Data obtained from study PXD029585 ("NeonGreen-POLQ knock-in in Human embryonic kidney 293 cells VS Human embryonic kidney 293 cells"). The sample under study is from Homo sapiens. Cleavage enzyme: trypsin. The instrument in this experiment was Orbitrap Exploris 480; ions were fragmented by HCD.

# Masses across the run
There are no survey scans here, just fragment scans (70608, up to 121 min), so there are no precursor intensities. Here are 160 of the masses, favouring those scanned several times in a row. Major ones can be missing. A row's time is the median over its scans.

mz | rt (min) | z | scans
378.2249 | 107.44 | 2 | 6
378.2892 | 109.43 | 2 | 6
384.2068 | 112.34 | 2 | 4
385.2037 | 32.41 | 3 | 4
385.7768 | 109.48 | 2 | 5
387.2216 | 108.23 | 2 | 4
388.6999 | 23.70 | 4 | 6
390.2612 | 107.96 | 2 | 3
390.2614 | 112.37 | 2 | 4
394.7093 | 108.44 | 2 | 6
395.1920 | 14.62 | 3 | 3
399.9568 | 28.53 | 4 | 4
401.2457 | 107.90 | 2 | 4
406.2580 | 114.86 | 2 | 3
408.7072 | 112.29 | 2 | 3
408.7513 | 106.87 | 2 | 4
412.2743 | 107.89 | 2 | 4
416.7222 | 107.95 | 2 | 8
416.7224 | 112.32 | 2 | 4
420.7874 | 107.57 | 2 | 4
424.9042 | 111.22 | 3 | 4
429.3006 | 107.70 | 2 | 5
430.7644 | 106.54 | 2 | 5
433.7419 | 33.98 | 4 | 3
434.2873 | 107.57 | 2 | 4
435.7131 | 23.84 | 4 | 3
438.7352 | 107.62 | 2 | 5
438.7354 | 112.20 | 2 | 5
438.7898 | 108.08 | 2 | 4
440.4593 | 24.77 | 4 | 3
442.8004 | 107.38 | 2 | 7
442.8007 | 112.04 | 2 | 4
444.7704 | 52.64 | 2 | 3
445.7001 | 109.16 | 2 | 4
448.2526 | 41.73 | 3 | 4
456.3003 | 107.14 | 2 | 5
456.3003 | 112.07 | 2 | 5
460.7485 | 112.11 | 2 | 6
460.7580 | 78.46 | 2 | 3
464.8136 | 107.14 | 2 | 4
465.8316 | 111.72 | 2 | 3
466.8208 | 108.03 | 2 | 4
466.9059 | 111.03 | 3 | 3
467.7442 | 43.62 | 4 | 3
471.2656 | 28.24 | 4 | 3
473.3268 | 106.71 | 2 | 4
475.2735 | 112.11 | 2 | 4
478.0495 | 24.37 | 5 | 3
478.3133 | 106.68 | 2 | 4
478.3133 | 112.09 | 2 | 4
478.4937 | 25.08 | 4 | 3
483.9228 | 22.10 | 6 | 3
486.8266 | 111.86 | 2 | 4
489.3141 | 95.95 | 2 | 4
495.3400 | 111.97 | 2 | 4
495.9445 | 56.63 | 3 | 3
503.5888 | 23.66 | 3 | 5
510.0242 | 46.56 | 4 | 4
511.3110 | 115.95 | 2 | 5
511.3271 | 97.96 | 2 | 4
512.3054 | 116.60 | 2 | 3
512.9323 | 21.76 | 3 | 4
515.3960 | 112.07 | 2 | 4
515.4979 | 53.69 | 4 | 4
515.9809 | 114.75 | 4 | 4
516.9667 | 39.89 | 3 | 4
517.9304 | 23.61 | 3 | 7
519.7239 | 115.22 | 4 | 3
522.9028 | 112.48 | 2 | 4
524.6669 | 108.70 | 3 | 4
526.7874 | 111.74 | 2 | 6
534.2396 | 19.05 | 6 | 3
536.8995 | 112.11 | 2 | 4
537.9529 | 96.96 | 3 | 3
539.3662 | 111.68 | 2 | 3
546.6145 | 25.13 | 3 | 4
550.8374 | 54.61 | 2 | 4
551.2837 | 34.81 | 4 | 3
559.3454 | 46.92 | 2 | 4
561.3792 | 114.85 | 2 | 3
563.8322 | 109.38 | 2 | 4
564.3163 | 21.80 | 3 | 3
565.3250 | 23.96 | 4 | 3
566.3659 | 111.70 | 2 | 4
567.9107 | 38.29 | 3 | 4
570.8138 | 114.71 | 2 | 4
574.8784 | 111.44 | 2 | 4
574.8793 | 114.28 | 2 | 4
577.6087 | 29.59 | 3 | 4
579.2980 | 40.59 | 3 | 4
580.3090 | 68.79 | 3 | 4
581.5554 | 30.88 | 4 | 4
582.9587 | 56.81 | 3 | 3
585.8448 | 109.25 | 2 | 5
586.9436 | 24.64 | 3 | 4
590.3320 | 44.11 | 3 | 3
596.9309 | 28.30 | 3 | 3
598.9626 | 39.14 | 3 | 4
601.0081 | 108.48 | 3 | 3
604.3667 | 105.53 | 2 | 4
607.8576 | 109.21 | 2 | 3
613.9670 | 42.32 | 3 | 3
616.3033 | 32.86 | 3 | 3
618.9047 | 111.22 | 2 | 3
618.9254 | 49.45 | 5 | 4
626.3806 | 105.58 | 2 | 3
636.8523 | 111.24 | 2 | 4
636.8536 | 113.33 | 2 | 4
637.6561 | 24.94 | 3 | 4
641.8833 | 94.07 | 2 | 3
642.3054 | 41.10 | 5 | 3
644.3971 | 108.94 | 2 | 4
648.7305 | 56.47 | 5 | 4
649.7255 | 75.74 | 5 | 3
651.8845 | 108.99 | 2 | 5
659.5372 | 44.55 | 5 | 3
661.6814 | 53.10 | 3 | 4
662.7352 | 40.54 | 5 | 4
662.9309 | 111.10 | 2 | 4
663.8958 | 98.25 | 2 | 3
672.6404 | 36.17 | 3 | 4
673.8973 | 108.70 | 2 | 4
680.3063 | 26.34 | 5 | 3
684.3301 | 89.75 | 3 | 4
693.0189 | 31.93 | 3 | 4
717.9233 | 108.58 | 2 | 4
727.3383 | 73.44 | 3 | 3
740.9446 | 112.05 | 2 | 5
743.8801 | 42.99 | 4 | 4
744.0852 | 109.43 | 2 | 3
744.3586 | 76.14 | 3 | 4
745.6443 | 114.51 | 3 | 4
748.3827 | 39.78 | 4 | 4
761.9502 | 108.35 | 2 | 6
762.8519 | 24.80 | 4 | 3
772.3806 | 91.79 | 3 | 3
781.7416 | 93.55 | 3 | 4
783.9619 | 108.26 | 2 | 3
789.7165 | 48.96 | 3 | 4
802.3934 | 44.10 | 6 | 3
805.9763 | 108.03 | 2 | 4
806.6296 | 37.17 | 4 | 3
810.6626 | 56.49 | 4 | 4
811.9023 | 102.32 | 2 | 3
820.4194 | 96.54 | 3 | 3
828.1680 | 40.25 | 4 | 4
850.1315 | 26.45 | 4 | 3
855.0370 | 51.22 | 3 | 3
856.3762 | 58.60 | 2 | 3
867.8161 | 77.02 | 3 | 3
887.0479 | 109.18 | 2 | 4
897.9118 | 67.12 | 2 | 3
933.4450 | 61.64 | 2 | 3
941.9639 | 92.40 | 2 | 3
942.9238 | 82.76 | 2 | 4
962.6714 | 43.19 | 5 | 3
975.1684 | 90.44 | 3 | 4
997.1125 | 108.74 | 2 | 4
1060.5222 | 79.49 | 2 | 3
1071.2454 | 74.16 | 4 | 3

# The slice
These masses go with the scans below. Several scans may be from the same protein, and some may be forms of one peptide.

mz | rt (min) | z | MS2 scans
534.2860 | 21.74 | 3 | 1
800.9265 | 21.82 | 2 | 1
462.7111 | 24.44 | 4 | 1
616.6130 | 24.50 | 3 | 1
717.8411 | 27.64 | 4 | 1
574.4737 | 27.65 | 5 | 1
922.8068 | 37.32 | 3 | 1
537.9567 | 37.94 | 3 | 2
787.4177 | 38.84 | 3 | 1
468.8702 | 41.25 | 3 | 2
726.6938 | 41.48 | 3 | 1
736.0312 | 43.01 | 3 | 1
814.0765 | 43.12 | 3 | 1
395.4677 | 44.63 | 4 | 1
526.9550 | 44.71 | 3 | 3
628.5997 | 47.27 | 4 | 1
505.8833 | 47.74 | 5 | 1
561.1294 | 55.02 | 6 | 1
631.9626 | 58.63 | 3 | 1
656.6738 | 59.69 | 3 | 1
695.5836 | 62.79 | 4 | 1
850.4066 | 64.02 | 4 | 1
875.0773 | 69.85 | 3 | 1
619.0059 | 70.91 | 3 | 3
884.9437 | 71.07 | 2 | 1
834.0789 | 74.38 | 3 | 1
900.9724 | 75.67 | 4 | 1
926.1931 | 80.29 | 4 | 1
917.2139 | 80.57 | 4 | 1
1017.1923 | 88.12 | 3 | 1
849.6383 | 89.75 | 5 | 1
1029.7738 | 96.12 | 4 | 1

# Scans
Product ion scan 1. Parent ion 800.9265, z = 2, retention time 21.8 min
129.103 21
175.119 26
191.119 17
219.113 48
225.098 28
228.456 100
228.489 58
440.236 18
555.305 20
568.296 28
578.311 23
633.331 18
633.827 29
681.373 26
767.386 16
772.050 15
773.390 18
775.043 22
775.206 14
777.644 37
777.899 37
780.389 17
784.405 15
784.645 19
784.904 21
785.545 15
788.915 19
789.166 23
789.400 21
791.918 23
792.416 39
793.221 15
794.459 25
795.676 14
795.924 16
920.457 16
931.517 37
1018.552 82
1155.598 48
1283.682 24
Rank 1: AFVQHSHLIQHQR, probability 0.99
From: Zinc finger protein 250 (ZNF250, P15622)
Annotation:
175.119 → y1
191.119 → a2
219.113 → b2
225.098 → internal HS
440.236 → y3
568.296 → y4
578.311 → y9(2+)
633.331 → y10-H2O(2+)
633.827 → y10-NH3(2+)
681.373 → y5
791.918 → parent-H2O(2+)
792.416 → parent-NH3(2+)
794.459 → y6
920.457 → b8
931.517 → y7
1018.552 → y8
1155.598 → y9
1283.682 → y10

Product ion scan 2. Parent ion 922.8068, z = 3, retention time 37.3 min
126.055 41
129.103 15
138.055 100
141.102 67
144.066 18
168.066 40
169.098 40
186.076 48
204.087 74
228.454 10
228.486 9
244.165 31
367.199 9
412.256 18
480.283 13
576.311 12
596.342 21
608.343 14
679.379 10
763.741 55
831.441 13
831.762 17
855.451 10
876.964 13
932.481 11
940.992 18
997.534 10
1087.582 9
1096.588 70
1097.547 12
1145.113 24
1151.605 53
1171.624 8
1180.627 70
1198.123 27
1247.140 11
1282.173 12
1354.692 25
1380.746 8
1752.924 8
Rank 1: APPTLQAETATKPQATSAPSPAPK + O-linked sugar of composition HexNAc2 (+406.159 Da) (site open), probability 0.90
From: Nuclear envelope pore membrane protein POM 121C (POM121C, A8CG34) (or a close relative)
Annotation:
129.103 → y1-H2O
138.055 → HexNAc fragment
141.102 → a2
144.066 → HexNAc fragment
168.066 → HexNAc-2H2O
169.098 → b2
186.076 → HexNAc-H2O
204.087 → HexNAc
244.165 → y2
367.199 → b4
412.256 → y4
480.283 → b5
576.311 → y12(2+)
596.342 → y6
608.343 → b6
679.379 → b7
763.741 → y23(3+)
855.451 → y9
876.964 → y18(2+)
932.481 → y19-NH3(2+)
940.992 → y19(2+)
997.534 → y20(2+)
1087.582 → y22-H2O(2+)
1096.588 → y22(2+)
1145.113 → y23(2+)
1151.605 → y12
1180.627 → Y0(2+)
1282.173 → Y1(2+)
1380.746 → y14
1752.924 → y18

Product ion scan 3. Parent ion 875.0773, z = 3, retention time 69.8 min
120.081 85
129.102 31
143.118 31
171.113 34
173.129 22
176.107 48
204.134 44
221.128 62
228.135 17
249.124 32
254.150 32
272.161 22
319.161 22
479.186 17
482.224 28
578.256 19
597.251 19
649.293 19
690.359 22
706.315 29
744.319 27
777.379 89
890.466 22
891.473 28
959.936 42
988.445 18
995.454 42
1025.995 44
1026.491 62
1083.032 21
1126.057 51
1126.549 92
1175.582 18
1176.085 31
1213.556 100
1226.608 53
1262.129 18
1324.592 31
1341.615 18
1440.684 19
Rank 1: FTGTNIAPDEHVQPQLMFDYDGK, probability 0.99
From: Pre-mRNA-splicing factor SLU7 (SLU7, O95391)
Annotation:
120.081 → immonium F
129.102 → y1-H2O
204.134 → y2
221.128 → a2
228.135 → internal NI
249.124 → b2
319.161 → y3
479.186 → internal PDEH
482.224 → y4
578.256 → internal PDEHV
597.251 → y5
706.315 → internal PDEHVQ
744.319 → y6
959.936 → y16(2+)
988.445 → y8
995.454 → y17(2+)
1213.556 → y10
1324.592 → y11-NH3
1341.615 → y11
1440.684 → y12

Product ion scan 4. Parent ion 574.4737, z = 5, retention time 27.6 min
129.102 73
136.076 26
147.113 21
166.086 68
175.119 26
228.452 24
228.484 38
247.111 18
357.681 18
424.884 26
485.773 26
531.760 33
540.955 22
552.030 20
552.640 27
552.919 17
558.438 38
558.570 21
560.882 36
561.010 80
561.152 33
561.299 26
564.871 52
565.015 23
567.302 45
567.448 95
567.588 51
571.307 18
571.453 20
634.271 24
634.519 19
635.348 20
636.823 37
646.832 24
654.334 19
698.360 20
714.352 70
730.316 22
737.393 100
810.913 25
Rank 1: IREEELCHHSSSSTPLAADKESQGEK, probability 0.60
From: Nuclear envelope pore membrane protein POM 121C (POM121C, A8CG34), if the peptide is right
Annotation:
129.102 → y1-H2O
147.113 → y1
424.884 → y12(3+)
531.760 → y10(2+)
636.823 → y12(2+)

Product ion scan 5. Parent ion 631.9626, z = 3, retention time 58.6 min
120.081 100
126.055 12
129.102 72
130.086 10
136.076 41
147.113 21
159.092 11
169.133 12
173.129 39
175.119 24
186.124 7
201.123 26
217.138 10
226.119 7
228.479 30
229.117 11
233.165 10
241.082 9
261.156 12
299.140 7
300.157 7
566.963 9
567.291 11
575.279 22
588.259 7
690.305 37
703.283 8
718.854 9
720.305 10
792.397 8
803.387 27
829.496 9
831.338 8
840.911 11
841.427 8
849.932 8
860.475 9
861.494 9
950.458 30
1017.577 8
Rank 1: TVEEEDQIFLDGQENK, probability 0.99
From: Nuclear envelope pore membrane protein POM 121C (POM121C, A8CG34) (or a close relative)
Annotation:
120.081 → immonium F
129.102 → y1-H2O
130.086 → y1-NH3
147.113 → y1
173.129 → a2
201.123 → b2
229.117 → internal VE
261.156 → y2
575.279 → y5
690.305 → y6
703.283 → b6
803.387 → y7
831.338 → b7
950.458 → y8

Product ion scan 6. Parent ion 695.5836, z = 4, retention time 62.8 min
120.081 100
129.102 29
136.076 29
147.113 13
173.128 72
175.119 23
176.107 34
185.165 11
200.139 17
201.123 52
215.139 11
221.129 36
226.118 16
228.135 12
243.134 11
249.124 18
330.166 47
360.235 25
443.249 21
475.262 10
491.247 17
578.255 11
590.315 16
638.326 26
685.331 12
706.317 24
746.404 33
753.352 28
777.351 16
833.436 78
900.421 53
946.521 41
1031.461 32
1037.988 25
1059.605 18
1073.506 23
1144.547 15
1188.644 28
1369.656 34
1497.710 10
Relative to scan 3, the neutral mass is about 156.10 Da heavier. Shared peaks include scan 3's b2. Shifted by that mass: scan 3's y2 to 360.235 (y3 here), y3 to 475.262 (y4 here), y4 to 638.326 (y5 here), y5 to 753.352 (y6 here), y6 to 900.421 (y7 here).
Rank 1: FTGTNIAPDEHVQPQLMFDYDGKR, probability 0.99
From: Pre-mRNA-splicing factor SLU7 (SLU7, O95391)
Annotation:
120.081 → immonium F
136.076 → immonium Y
175.119 → y1
200.139 → internal NI-CO
221.129 → a2
226.118 → internal QP
228.135 → internal NI
249.124 → b2
360.235 → y3
475.262 → y4
578.255 → internal PDEHV
638.326 → y5
685.331 → y11(2+)
706.317 → internal PDEHVQ
753.352 → y6
900.421 → y7
1031.461 → y8
1037.988 → y17(2+)
1073.506 → y18(2+)
1144.547 → y9
1369.656 → y11
1497.710 → y12
Apparently also in the isolation window: TVELLSGVVDQTK, charge 2, m/z 694.89; its peaks: y1 147.113, b2 201.123, b3 330.166, b4 443.249, y4 491.247, y5 590.315, y7 746.404, y8 833.436, y9 946.521, y10 1059.605, y11 1188.644

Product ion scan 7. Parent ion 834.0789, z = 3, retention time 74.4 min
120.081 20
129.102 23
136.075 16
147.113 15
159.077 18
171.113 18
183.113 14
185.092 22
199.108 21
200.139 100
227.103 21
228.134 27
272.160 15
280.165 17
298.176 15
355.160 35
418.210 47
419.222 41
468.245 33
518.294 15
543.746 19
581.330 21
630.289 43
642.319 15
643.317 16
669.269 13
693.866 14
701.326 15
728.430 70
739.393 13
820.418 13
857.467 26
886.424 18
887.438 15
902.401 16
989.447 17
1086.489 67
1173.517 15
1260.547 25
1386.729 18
Rank 1: SAIPEQIISSTLSSPSSNAPDPCAK, probability 0.99
From: Nuclear envelope pore membrane protein POM 121C (POM121C, A8CG34) (or a close relative)
Annotation:
129.102 → y1-H2O
147.113 → y1
159.077 → b2
200.139 → y2-H2O
272.160 → b3
355.160 → internal PEQ
418.210 → y4
468.245 → internal IPEQ
543.746 → y11(2+)
581.330 → internal PEQII
630.289 → y6
701.326 → y7
739.393 → b7
902.401 → y9
1086.489 → y11
1173.517 → y12
1260.547 → y13
Apparently also in the isolation window: NIPSIFNTPEPTTTQEPLVGSQK, charge 3, m/z 833.43; its peaks: b2 228.134, y4 419.222, y5 518.294, y7 728.430, y8 857.467

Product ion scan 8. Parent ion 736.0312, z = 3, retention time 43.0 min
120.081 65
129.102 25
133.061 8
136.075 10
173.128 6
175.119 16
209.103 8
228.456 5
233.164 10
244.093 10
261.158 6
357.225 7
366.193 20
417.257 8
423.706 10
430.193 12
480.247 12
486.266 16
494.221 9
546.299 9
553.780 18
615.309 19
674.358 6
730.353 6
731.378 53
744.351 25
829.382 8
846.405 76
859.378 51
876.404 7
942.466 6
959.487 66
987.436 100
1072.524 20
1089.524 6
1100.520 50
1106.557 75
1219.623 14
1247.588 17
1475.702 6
Rank 1: RTVEEEDQIFLDGQENKR, probability 0.99
From: Nuclear envelope pore membrane protein POM 121C (POM121C, A8CG34) (or a close relative)
Annotation:
120.081 → immonium F
175.119 → y1
233.164 → internal IF-CO
244.093 → internal DQ
261.158 → internal IF
357.225 → b3
366.193 → y6(2+)
417.257 → y3
423.706 → y7(2+)
430.193 → b7(2+)
480.247 → y8(2+)
486.266 → b4
494.221 → b8(2+)
546.299 → y4
553.780 → y9(2+)
615.309 → b5
674.358 → y5
730.353 → parent-NH3(3+)
731.378 → y6
744.351 → b6
829.382 → y7-NH3
846.405 → y7
859.378 → b7
942.466 → y8-NH3
959.487 → y8
987.436 → b8
1072.524 → a9
1089.524 → y9-NH3
1100.520 → b9
1106.557 → y9
1247.588 → b10
1475.702 → b12

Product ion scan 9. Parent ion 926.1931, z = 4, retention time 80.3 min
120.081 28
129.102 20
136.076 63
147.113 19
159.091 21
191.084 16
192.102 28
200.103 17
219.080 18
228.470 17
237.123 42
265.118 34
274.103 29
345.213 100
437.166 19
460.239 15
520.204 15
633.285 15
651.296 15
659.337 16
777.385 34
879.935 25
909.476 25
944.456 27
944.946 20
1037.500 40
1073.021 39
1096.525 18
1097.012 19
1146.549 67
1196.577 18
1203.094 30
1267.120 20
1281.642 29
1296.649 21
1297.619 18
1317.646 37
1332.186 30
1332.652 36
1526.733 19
Rank 1: YTGDTISMAQTQLFAWEAYDKGSEVHLQADPTK, probability 0.99
From: Pre-mRNA-splicing factor SLU7 (SLU7, O95391)
Annotation:
120.081 → immonium F
129.102 → y1-H2O
136.076 → immonium Y
147.113 → y1
159.091 → immonium W
191.084 → internal SM-CO
200.103 → internal AQ
219.080 → internal SM
237.123 → a2
265.118 → b2
274.103 → internal TGD
345.213 → y3
437.166 → b4
460.239 → y4
520.204 → b5-H2O
633.285 → b6-H2O
651.296 → b6
659.337 → y6
879.935 → y16(2+)
909.476 → y8
944.456 → y17(2+)
1037.500 → y18(2+)
1073.021 → y19(2+)
1146.549 → y20(2+)
1203.094 → y21(2+)
1267.120 → y22(2+)
1281.642 → y12
1317.646 → y23(2+)

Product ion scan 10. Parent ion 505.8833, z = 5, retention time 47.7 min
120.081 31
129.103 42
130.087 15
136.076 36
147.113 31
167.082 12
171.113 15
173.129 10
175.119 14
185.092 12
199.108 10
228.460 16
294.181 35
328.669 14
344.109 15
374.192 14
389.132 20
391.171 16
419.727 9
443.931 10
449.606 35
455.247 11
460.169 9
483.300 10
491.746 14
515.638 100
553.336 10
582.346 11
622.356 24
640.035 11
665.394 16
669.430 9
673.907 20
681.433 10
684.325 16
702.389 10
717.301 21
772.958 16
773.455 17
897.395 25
Rank 1: VHHFYPSLPTPLLRPSGR[+14.0157]PSPR, probability 0.20; VHHFYPSLPTPLLR[+14.0157]PSGRPSPR, probability 0.20
Localization is not certain.
From: Nuclear envelope pore membrane protein POM 121C (POM121C, A8CG34), if the peptide is right
Annotation (best match):
120.081 → immonium F
136.076 → immonium Y
167.082 → internal PS-H2O
171.113 → internal PT-CO
175.119 → y1
185.092 → internal PS
199.108 → internal PT
374.192 → b3
449.606 → y12(3+)
515.638 → y14(3+)
553.336 → y15(3+)
582.346 → y16(3+)
665.394 → y6-H2O
673.907 → y12(2+)
684.325 → b5
772.958 → y14(2+)
773.455 → y14(2+)+i

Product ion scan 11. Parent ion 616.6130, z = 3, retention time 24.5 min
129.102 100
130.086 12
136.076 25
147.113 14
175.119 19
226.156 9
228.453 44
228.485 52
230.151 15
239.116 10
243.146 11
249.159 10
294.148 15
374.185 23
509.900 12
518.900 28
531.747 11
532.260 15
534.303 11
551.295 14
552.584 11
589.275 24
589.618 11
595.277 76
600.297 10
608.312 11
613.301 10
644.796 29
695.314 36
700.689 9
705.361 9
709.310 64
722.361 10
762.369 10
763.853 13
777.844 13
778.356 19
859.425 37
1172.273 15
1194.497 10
Rank 1: RDRWNGYNPEEHM[+15.9949]K, probability 0.90
From: Pre-mRNA-splicing factor SLU7 (SLU7, O95391)
Annotation:
129.102 → y1-H2O
130.086 → y1-NH3
136.076 → immonium Y
147.113 → y1
230.151 → y2-CH4SO
294.148 → y2
531.747 → b8(2+)
595.277 → parent-CH4SO(3+)
644.796 → b10(2+)
709.310 → b11(2+)
777.844 → b12(2+)

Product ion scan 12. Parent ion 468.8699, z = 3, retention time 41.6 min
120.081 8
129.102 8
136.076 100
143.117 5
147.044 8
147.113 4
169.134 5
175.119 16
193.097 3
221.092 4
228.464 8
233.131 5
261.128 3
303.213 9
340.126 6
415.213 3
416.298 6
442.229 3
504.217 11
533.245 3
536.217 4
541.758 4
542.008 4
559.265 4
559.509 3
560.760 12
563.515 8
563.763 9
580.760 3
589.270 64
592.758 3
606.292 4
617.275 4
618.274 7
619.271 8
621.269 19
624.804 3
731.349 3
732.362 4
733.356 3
Rank 1: WNGYNPEEHMK, probability 0.60
From: Pre-mRNA-splicing factor SLU7 (SLU7, O95391), if the peptide is right
Annotation:
129.102 → y1-H2O
136.076 → immonium Y
147.113 → y1
261.128 → y2-NH3
415.213 → y3

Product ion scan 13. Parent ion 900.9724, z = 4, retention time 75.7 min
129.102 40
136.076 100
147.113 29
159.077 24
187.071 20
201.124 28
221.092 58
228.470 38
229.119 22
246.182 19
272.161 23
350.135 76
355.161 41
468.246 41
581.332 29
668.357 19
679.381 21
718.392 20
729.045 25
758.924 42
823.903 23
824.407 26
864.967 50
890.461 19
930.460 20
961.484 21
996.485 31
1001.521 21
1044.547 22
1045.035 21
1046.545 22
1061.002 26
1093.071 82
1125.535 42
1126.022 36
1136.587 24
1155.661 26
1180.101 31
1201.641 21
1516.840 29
Rank 1: SAIPEQIISSTLSSPSSNAPDPCAKETVLSALKEK picked at isotope +2, probability 0.90
From: Nuclear envelope pore membrane protein POM 121C (POM121C, A8CG34) (or a close relative)
Annotation:
129.102 → y1-H2O
147.113 → y1
159.077 → b2
272.161 → b3
355.161 → internal PEQ
468.246 → internal IPEQ
581.332 → internal PEQII
729.045 → y21(3+)
758.924 → y14(2+)
864.967 → y16(2+)
1044.547 → y20(2+)
1093.071 → y21(2+)
1136.587 → y22(2+)
1180.101 → y23(2+)
1516.840 → y14

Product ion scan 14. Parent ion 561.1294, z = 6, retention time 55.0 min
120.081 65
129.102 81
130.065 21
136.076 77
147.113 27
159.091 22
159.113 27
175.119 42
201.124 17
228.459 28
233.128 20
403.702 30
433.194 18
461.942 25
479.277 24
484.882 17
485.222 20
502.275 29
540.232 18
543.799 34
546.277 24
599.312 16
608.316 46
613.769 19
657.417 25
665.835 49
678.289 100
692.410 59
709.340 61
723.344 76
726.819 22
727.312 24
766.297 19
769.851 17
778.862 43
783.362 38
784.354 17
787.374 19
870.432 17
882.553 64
Rank 1: RHDSSGSGHSAFEPLVASGVPASFVPKPGSLKR, probability 0.90
From: Nuclear envelope pore membrane protein POM 121C (POM121C, A8CG34)
Annotation:
120.081 → immonium F
175.119 → y1
461.942 → y13(3+)
484.882 → b14(3+)
540.232 → b11(2+)
613.769 → b12(2+)
678.289 → b13(2+)
692.410 → y13(2+)
726.819 → b14(2+)
727.312 → b7
783.362 → b15(2+)
882.553 → y8

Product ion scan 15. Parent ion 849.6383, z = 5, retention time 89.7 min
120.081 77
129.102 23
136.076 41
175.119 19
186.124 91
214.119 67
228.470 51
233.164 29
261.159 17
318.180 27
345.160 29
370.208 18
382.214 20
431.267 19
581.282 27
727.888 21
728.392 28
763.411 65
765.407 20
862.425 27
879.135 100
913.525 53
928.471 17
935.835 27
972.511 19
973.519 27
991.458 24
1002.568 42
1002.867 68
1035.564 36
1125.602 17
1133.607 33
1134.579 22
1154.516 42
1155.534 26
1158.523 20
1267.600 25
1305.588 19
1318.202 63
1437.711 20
Rank 1: NVMMETYGNVVSLGLPGSKPDIISQLERGEDPWVLDRK picked at isotope +1, probability 0.60
From: Zinc finger protein 250 (ZNF250, P15622), if the peptide is right
Annotation:
129.102 → y1-H2O
136.076 → immonium Y
186.124 → a2
214.119 → b2
345.160 → b3
370.208 → internal GNVV
879.135 → y23(3+)
913.525 → y7
935.835 → y25(3+)
1035.564 → y28(3+)
1125.602 → y31(3+)
1133.607 → y19(2+)
1318.202 → y23(2+)

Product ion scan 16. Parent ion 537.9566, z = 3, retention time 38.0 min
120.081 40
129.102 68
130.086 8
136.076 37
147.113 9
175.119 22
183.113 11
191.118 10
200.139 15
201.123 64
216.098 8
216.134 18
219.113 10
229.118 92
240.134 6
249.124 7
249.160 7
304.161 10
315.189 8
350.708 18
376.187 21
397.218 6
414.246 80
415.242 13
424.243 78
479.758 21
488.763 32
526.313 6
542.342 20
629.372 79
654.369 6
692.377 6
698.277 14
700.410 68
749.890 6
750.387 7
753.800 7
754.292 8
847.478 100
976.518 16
Rank 1: LLHVKETMQIDER, probability 0.75; LDAEDVIGSRRQPR, probability 0.10
Different peptides fit this precursor.
From: Pre-mRNA-splicing factor SLU7 (SLU7, O95391), if the peptide is right
Annotation (best match):
175.119 → y1
304.161 → y2
749.890 → y12(2+)
750.387 → y12(2+)+i

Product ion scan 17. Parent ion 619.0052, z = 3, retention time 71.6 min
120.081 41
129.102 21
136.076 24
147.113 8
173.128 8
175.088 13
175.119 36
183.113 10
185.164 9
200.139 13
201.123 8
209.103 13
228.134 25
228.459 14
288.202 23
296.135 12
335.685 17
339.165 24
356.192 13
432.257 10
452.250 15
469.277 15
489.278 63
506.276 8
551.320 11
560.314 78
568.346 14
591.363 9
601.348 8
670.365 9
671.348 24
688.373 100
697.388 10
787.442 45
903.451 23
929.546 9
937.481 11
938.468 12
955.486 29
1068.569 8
Rank 1: none found

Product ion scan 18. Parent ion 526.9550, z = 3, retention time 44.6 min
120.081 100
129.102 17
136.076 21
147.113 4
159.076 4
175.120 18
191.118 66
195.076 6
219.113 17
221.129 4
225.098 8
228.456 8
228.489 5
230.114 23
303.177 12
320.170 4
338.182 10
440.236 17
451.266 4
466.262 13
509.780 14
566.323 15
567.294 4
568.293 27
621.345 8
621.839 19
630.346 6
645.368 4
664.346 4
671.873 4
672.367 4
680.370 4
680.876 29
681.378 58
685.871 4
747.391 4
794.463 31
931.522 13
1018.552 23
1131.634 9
Rank 1: AFTQLSHLIQHQR, probability 0.99
From: Zinc finger protein 250 (ZNF250, P15622)
Annotation:
120.081 → immonium F
175.120 → y1
191.118 → a2
219.113 → b2
225.098 → internal SH
230.114 → internal TQ
303.177 → y2
320.170 → internal LSH-H2O
338.182 → internal LSH
440.236 → y3
451.266 → internal LSHL
466.262 → y7(2+)
509.780 → y8(2+)
566.323 → y9(2+)
568.293 → y4
621.345 → y10-H2O(2+)
621.839 → y10-NH3(2+)
630.346 → y10(2+)
664.346 → y5-NH3
671.873 → y11-H2O(2+)
672.367 → y11-NH3(2+)
680.876 → y11(2+)
681.378 → y5
794.463 → y6
931.522 → y7
1018.552 → y8
1131.634 → y9

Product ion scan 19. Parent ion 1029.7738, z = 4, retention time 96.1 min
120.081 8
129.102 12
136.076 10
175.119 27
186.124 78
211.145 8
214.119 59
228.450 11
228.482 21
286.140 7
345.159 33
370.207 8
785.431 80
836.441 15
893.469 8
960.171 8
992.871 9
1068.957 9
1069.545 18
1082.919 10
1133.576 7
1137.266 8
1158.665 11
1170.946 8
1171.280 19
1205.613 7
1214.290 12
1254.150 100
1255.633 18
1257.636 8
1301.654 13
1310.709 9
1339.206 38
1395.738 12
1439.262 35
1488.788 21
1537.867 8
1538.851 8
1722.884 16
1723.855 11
Rank 1: NVMMETYGNVVSLGLPGSKPDIISQLERGEDPWVLDR picked at isotope +1, probability 0.90
From: Zinc finger protein 250 (ZNF250, P15622)
Annotation:
136.076 → immonium Y
175.119 → y1
186.124 → a2
211.145 → internal LP
214.119 → b2
345.159 → b3
370.207 → internal GNVV
785.431 → y6
836.441 → y22(3+)
992.871 → y27(3+)
1069.545 → y18(2+)
1082.919 → y30(3+)
1133.576 → y19(2+)
1137.266 → y31(3+)
1170.946 → y32(3+)
1171.280 → y32(3+)+i
1205.613 → y21(2+)
1254.150 → y22(2+)
1257.636 → y34(3+)
1310.709 → y23(2+)
1339.206 → y24(2+)
1395.738 → y25(2+)
1439.262 → y26(2+)
1488.788 → y27(2+)

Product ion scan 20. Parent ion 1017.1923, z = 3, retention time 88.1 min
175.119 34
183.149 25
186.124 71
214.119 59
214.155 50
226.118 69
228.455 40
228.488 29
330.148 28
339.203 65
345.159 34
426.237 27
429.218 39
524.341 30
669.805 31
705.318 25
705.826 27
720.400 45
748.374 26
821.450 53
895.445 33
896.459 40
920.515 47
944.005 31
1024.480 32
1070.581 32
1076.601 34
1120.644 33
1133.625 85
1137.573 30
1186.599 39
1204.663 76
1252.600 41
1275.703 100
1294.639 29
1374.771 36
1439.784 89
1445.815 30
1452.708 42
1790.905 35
Rank 1: NVMMETYGNVVSLGLPGSKPDIISQLER picked at isotope +2, probability 0.60
From: Zinc finger protein 250 (ZNF250, P15622), if the peptide is right
Annotation:
175.119 → y1
186.124 → a2
214.119 → b2
345.159 → b3
720.400 → y13(2+)
1070.581 → y9
1439.784 → y13

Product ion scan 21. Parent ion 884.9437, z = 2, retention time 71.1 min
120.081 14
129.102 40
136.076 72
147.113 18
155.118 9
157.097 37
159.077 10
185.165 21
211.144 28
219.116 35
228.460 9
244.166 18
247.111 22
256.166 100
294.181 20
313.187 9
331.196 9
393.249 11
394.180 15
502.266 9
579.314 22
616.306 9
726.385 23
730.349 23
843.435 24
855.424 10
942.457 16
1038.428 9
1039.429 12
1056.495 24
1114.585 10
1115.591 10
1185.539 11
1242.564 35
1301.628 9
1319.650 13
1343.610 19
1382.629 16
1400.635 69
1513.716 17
Rank 1: GVVIGTGENSEFGEVFK, probability 0.99
From: Calcium-transporting ATPase type 2C member 1 (ATP2C1, P98194)
Annotation:
120.081 → immonium F
129.102 → a2
147.113 → y1
157.097 → b2
159.077 → internal GT
256.166 → b3
294.181 → y2
393.249 → y3
579.314 → y5
726.385 → y6
855.424 → y7
942.457 → y8
1056.495 → y9
1185.539 → y10
1242.564 → y11
1343.610 → y12
1382.629 → y13-H2O
1400.635 → y13
1513.716 → y14

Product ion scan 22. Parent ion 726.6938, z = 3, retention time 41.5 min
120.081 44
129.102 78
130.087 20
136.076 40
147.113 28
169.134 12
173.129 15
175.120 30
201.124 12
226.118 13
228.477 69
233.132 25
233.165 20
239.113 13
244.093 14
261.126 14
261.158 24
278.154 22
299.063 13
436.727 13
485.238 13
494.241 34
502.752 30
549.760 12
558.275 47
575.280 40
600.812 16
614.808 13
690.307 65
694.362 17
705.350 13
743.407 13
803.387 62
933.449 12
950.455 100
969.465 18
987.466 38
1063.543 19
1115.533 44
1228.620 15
Against scan 5, this peptide measures about 284.19 Da heavier. Shared peaks include scan 5's y1, y2, y5, y6, y7 and y8. Shifted by that mass: scan 5's b6 to 987.466 (b8 here), b7 to 1115.533 (b9 here).
Rank 1: KRTVEEEDQIFLDGQENK, probability 0.99
From: Nuclear envelope pore membrane protein POM 121C (POM121C, A8CG34) (or a close relative)
Annotation:
120.081 → immonium F
129.102 → y1-H2O
130.087 → y1-NH3
147.113 → y1
173.129 → internal TV-CO
201.124 → internal TV
244.093 → internal DQ
261.158 → y2
436.727 → b7(2+)
485.238 → b8-H2O(2+)
494.241 → b8(2+)
549.760 → b9-NH3(2+)
558.275 → b9(2+)
575.280 → y5
614.808 → b10(2+)
690.307 → y6
743.407 → b6
803.387 → y7
950.455 → y8
969.465 → b8-H2O
987.466 → b8
1063.543 → y9
1115.533 → b9
1228.620 → b10

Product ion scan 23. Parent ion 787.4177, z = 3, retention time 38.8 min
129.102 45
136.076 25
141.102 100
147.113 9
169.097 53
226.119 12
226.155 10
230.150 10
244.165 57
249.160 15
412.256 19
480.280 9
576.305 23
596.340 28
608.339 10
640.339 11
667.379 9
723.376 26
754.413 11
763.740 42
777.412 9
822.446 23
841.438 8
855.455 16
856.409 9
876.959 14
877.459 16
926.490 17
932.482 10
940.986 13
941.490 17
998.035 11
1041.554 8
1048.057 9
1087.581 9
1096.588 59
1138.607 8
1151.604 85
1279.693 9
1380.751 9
Rank 1: APPTLQAETATKPQATSAPSPAPK, probability 0.99
From: Nuclear envelope pore membrane protein POM 121C (POM121C, A8CG34) (or a close relative)
Annotation:
129.102 → y1-H2O
141.102 → a2
147.113 → y1
169.097 → b2
226.119 → internal PQ
226.155 → y2-H2O
230.150 → internal TK
244.165 → y2
412.256 → y4
480.280 → b5
576.305 → y12(2+)
596.340 → y6
608.339 → b6
667.379 → y7
754.413 → y8
763.740 → y23(3+)
841.438 → y17(2+)
855.455 → y9
876.959 → y18(2+)
877.459 → y18(2+)+i
926.490 → y10
932.482 → y19-NH3(2+)
940.986 → y19(2+)
941.490 → y19(2+)+i
1048.057 → y21(2+)
1087.581 → y22-H2O(2+)
1096.588 → y22(2+)
1151.604 → y12
1279.693 → y13
1380.751 → y14

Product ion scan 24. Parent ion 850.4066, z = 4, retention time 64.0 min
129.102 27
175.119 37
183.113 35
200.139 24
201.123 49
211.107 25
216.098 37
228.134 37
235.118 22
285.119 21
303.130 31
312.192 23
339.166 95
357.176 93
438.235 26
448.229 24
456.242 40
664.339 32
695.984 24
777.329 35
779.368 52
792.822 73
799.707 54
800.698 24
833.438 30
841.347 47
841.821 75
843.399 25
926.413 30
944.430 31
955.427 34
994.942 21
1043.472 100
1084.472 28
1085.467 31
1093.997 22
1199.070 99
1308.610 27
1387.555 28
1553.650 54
Rank 1: EVQVLSQSMPLTPHQAVPS[-18.0106]GERPYM[+15.9949]CVECGK, probability 0.15; EVQVLSQSMPLTPHQAVPSGE[-18.0106]RPYM[+15.9949]CVECGK, probability 0.10; EVQVLSQSMPLTPHQAVPSGERPYM[+15.9949]CVE[-18.0106]CGK, probability 0.10
Localization is not certain.
From: Zinc finger protein 250 (ZNF250, P15622), if the peptide is right
Annotation (best match):
129.102 → y1-H2O
200.139 → internal VQ-CO
201.123 → a2
211.107 → b2-H2O
216.098 → internal SQ
228.134 → internal VQ
235.118 → internal PH
285.119 → internal SQS-H2O
303.130 → internal SQS
312.192 → internal PLT
339.166 → b3-H2O
357.176 → b3
438.235 → b4-H2O
456.242 → b4
695.984 → y19(3+)
777.329 → y14(2+)
799.707 → y22(3+)
843.399 → y23(3+)
926.413 → y17(2+)
994.942 → y18(2+)
1043.472 → y19(2+)
1085.467 → y20-NH3(2+)
1093.997 → y20(2+)
1199.070 → y22(2+)
1387.555 → y12
1553.650 → y14

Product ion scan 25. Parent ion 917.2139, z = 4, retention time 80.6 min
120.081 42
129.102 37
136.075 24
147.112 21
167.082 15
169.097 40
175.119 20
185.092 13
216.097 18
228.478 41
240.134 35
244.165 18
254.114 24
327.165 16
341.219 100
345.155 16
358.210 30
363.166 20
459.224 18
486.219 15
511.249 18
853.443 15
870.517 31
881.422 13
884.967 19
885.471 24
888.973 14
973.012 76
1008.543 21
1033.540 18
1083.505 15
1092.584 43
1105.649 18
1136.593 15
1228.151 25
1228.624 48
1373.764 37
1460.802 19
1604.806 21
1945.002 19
Rank 1: QSFLFGTQNTSPSSPAAPAASSASPMFKPIFTAPPK, probability 0.90
From: Nuclear envelope pore membrane protein POM 121C (POM121C, A8CG34) (or a close relative)
Annotation:
120.081 → immonium F
129.102 → y1-H2O
147.112 → y1
167.082 → internal SP-H2O
169.097 → internal PA
185.092 → internal SP
216.097 → b2
240.134 → internal PAA
244.165 → y2
327.165 → internal SPAA
341.219 → y3
345.155 → b3-H2O
358.210 → internal PIF
363.166 → b3
459.224 → b4-NH3
511.249 → internal PSSPAA
853.443 → y16(2+)
870.517 → y8
888.973 → y17(2+)
973.012 → y19(2+)
1008.543 → y20(2+)
1092.584 → y22(2+)
1228.151 → y25(2+)
1373.764 → y12
1460.802 → y13
1945.002 → y19

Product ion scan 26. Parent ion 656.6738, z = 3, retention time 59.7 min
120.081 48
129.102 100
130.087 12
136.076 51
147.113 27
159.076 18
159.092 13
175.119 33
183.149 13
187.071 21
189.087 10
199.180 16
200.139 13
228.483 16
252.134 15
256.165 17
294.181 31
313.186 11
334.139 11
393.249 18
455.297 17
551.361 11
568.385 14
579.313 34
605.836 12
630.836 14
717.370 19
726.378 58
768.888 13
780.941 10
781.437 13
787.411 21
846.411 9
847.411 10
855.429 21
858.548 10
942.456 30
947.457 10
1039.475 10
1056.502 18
Compared with scan 21, the neutral mass is about 199.13 Da heavier. Shared peaks include scan 21's y1, y2, y3, y5, y6, y7, y8 and y9. Shifted by that mass: scan 21's b3 to 455.297 (b5 here).
Rank 1: AKGVVIGTGENSEFGEVFK, probability 0.99
From: Calcium-transporting ATPase type 2C member 1 (ATP2C1, P98194)
Annotation:
120.081 → b3-H2O(2+)
129.102 → y1-H2O
130.087 → y1-NH3
147.113 → y1
159.076 → internal GT
187.071 → internal GE
200.139 → b2
256.165 → internal GVV
294.181 → y2
334.139 → internal EFG
393.249 → y3
455.297 → b5
551.361 → b6-NH3
568.385 → b6
579.313 → y5
726.378 → y6
855.429 → y7
942.456 → y8
1039.475 → y9-NH3
1056.502 → y9

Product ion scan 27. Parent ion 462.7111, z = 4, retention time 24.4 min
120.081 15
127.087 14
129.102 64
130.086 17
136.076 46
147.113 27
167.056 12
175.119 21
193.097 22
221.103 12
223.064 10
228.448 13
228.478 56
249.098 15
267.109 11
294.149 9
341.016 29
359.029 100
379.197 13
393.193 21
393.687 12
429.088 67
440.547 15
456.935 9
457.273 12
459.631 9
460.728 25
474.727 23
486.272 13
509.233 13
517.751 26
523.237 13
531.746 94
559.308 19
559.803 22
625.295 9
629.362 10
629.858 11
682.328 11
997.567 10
Same neutral mass as scan 11, in a different charge state and at about the same time. Recurring here: that scan's b8(2+), y1 and y2.
Rank 1: RDRWNGYNPEEHM[+15.9949]K, probability 0.90
From: Pre-mRNA-splicing factor SLU7 (SLU7, O95391)
Annotation:
129.102 → y1-H2O
130.086 → y1-NH3
136.076 → immonium Y
147.113 → y1
294.149 → y2
393.193 → b6(2+)
474.727 → b7(2+)
523.237 → b8-NH3(2+)
531.746 → b8(2+)
625.295 → y5-CH4SO

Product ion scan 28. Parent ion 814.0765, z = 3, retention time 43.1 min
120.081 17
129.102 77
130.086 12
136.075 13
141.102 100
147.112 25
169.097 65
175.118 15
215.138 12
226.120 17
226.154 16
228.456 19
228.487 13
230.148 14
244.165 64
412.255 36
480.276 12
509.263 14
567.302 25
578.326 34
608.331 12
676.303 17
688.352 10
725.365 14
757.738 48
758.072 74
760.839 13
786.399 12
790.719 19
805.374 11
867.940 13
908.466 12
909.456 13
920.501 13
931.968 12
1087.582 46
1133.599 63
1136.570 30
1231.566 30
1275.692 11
Compared with scan 23, this peptide measures about 79.98 Da heavier. The peaks in common include that scan's b2, b5, b6, y1, y2 and y4. Moved by the same mass, divided by the ion's charge: that scan's y6 to 676.303, y12 to 1231.566, y22(2+) to 1136.570.
Rank 1: APPTLQAETATKPQATSAPS[+79.9663]PAPK, probability 0.85
From: Nuclear envelope pore membrane protein POM 121C (POM121C, A8CG34) (or a close relative)
Annotation:
129.102 → y1-H2O
130.086 → y1-NH3
141.102 → a2
147.112 → y1
169.097 → b2
215.138 → internal TL
226.154 → y2-H2O
230.148 → internal TK
244.165 → y2
412.255 → y4
480.276 → b5
567.302 → y12-H3PO4(2+)
578.326 → y6-H3PO4
608.331 → b6
676.303 → y6
867.940 → y18-H3PO4(2+)
908.466 → y10-H3PO4
909.456 → b9
931.968 → y19-H3PO4(2+)
1087.582 → y22-H3PO4(2+)
1133.599 → y12-H3PO4
1136.570 → y22(2+)
1231.566 → y12

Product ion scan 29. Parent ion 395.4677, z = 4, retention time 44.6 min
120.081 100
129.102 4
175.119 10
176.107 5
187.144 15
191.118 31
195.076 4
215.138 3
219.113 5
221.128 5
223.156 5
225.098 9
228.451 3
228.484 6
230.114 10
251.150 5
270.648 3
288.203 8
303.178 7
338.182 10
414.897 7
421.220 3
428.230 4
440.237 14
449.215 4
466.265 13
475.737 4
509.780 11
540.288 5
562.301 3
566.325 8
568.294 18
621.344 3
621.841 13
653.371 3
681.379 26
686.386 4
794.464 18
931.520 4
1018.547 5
Same neutral mass as scan 18, at another charge and at about the same time. Shared peaks include that scan's y4, y5, y6, y7, y7(2+), y8, y8(2+) and y9(2+).
Rank 1: AFTQLSHLIQHQR, probability 0.99
From: Zinc finger protein 250 (ZNF250, P15622)
Annotation:
120.081 → immonium F
175.119 → y1
191.118 → a2
219.113 → b2
223.156 → internal HL-CO
225.098 → internal SH
230.114 → internal TQ
251.150 → internal HL
303.178 → y2
338.182 → internal LSH
440.237 → y3
466.265 → y7(2+)
509.780 → y8(2+)
566.325 → y9(2+)
568.294 → y4
621.344 → y10-H2O(2+)
621.841 → y10-NH3(2+)
681.379 → y5
794.464 → y6
931.520 → y7
1018.547 → y8

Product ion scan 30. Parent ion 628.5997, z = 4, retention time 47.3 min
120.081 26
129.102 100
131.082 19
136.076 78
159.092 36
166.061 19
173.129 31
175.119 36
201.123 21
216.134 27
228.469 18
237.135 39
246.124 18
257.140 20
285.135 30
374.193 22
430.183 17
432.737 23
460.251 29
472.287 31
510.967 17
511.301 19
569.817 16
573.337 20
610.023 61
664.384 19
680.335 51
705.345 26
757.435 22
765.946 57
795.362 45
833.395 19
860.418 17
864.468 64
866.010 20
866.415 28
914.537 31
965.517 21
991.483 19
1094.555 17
Rank 1: VHHFYPSLPTPLLRPSGRPSPR, probability 0.90
From: Nuclear envelope pore membrane protein POM 121C (POM121C, A8CG34)
Annotation:
120.081 → immonium F
136.076 → immonium Y
175.119 → y1
237.135 → b2
374.193 → b3
510.967 → y14(3+)
511.301 → y14(3+)+i
610.023 → y17(3+)
664.384 → y18(3+)
757.435 → y14-NH3(2+)
765.946 → y14(2+)
866.010 → y16(2+)
914.537 → y17(2+)
Apparently also in the isolation window: LSSWDQAETPGHTPSLR, charge 3, m/z 627.97; its peaks: b2 201.123, y4 472.287, y5 573.337, y8 864.468, y9 965.517, y10 1094.555

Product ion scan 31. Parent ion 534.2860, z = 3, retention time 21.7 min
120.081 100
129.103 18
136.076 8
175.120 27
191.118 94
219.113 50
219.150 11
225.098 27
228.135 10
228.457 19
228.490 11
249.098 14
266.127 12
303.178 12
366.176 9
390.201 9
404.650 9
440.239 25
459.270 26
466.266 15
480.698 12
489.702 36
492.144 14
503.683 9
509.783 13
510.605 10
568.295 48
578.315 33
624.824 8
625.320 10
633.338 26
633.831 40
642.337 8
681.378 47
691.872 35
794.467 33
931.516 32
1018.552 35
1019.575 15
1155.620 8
The same neutral mass as scan 1, at another charge and at about the same time. The peaks in common include scan 1's y3, y4, y5, y6, y7, y8, y9 and y9(2+).
Rank 1: AFVQHSHLIQHQR, probability 0.99
From: Zinc finger protein 250 (ZNF250, P15622)
Annotation:
120.081 → immonium F
175.120 → y1
191.118 → a2
219.113 → b2
225.098 → internal HS
228.135 → internal VQ
266.127 → internal QH
303.178 → y2
440.239 → y3
466.266 → y7(2+)
509.783 → y8(2+)
510.605 → y12(3+)
568.295 → y4
578.315 → y9(2+)
633.338 → y10-H2O(2+)
633.831 → y10-NH3(2+)
642.337 → y10(2+)
681.378 → y5
691.872 → y11(2+)
794.467 → y6
931.516 → y7
1018.552 → y8
1155.620 → y9

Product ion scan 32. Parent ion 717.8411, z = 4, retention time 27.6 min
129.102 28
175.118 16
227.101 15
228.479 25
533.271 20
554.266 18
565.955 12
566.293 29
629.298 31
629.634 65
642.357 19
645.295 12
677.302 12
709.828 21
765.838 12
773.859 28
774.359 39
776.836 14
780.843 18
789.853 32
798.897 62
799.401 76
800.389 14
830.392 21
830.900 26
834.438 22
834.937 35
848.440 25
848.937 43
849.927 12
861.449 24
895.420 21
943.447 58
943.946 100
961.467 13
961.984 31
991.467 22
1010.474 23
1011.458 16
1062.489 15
Rank 1: IREEELCHHSSSSTPLAADKESQGEK, probability 0.60
From: Nuclear envelope pore membrane protein POM 121C (POM121C, A8CG34), if the peptide is right
Annotation:
129.102 → y1-H2O
677.302 → y6
774.359 → b21(3+)
789.853 → b14-H2O(2+)
895.420 → b16-NH3(2+)
991.467 → y9
1010.474 → b8
1062.489 → y10

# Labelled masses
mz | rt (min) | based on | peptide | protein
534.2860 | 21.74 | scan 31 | AFVQHSHLIQHQR | ZNF250
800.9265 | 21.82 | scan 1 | AFVQHSHLIQHQR | ZNF250
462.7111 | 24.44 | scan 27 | RDRWNGYNPEEHM[+15.9949]K | SLU7
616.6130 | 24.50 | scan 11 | RDRWNGYNPEEHM[+15.9949]K | SLU7
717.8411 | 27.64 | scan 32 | IREEELCHHSSSSTPLAADKESQGEK (uncertain) | POM121C, if the peptide is right
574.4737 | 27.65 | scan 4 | IREEELCHHSSSSTPLAADKESQGEK (uncertain) | POM121C, if the peptide is right
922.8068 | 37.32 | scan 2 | APPTLQAETATKPQATSAPSPAPK with O-linked sugar of composition HexNAc2 (+406.159 Da) (unlocalised) | POM121C (or a close relative)
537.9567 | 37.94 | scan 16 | LLHVKETMQIDER (uncertain) | SLU7, if the peptide is right
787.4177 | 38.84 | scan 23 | APPTLQAETATKPQATSAPSPAPK | POM121C (or a close relative)
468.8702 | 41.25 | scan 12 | WNGYNPEEHMK (uncertain) | SLU7, if the peptide is right
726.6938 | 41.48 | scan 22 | KRTVEEEDQIFLDGQENK | POM121C (or a close relative)
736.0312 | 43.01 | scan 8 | RTVEEEDQIFLDGQENKR | POM121C (or a close relative)
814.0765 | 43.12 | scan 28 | APPTLQAETATKPQATSAPS[+79.9663]PAPK | POM121C (or a close relative)
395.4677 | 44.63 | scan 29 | AFTQLSHLIQHQR | ZNF250
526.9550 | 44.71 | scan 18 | AFTQLSHLIQHQR | ZNF250
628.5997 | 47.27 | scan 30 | VHHFYPSLPTPLLRPSGRPSPR | POM121C
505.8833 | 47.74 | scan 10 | VHHFYPSLPTPLLRPSGR[+14.0157]PSPR (only a guess) | POM121C, if the peptide is right
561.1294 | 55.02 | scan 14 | RHDSSGSGHSAFEPLVASGVPASFVPKPGSLKR | POM121C
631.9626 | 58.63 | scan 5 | TVEEEDQIFLDGQENK | POM121C (or a close relative)
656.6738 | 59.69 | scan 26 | AKGVVIGTGENSEFGEVFK | ATP2C1
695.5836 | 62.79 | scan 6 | FTGTNIAPDEHVQPQLMFDYDGKR | SLU7
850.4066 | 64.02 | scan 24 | EVQVLSQSMPLTPHQAVPS[-18.0106]GERPYM[+15.9949]CVECGK (only a guess) | ZNF250, if the peptide is right
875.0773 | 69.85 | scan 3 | FTGTNIAPDEHVQPQLMFDYDGK | SLU7
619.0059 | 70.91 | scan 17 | unlabelled | -
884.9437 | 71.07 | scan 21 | GVVIGTGENSEFGEVFK | ATP2C1
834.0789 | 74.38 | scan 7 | SAIPEQIISSTLSSPSSNAPDPCAK | POM121C (or a close relative)
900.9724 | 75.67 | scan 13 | SAIPEQIISSTLSSPSSNAPDPCAKETVLSALKEK picked at isotope +2 | POM121C (or a close relative)
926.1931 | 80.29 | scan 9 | YTGDTISMAQTQLFAWEAYDKGSEVHLQADPTK | SLU7
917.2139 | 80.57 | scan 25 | QSFLFGTQNTSPSSPAAPAASSASPMFKPIFTAPPK | POM121C (or a close relative)
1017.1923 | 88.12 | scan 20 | NVMMETYGNVVSLGLPGSKPDIISQLER picked at isotope +2 (uncertain) | ZNF250, if the peptide is right
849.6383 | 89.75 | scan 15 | NVMMETYGNVVSLGLPGSKPDIISQLERGEDPWVLDRK picked at isotope +1 (uncertain) | ZNF250, if the peptide is right
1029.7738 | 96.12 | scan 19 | NVMMETYGNVVSLGLPGSKPDIISQLERGEDPWVLDR picked at isotope +1 | ZNF250

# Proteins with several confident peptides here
- Scans 1, 18, 19, 29 and 31: 3 peptides of Zinc finger protein 250 (ZNF250, P15622). These scans cover residues 49-85, 291-303 and 431-443 of its 560 residues. Scans 15, 20 and 24 may belong here too.
- Scans 2, 5, 7, 8, 13, 14, 22, 23, 25, 28 and 30: 9 peptides of Nuclear envelope pore membrane protein POM 121C (POM121C, A8CG34). These scans cover residues 171-192, 262-296, 299-317, 319-351 and 655-714 of its 1229 residues. 7 of the peptides could also come from a close relative. Scans 4, 10 and 32 may belong here too.
- Scans 3, 6, 9, 11 and 27: 4 peptides of Pre-mRNA-splicing factor SLU7 (SLU7, O95391). These scans cover residues 144-180 and 317-349 of its 586 residues. Scans 12 and 16 may belong here too.
- Scans 21 and 26: 2 peptides of Calcium-transporting ATPase type 2C member 1 (ATP2C1, P98194). These scans cover residues 228-246 of its 919 residues.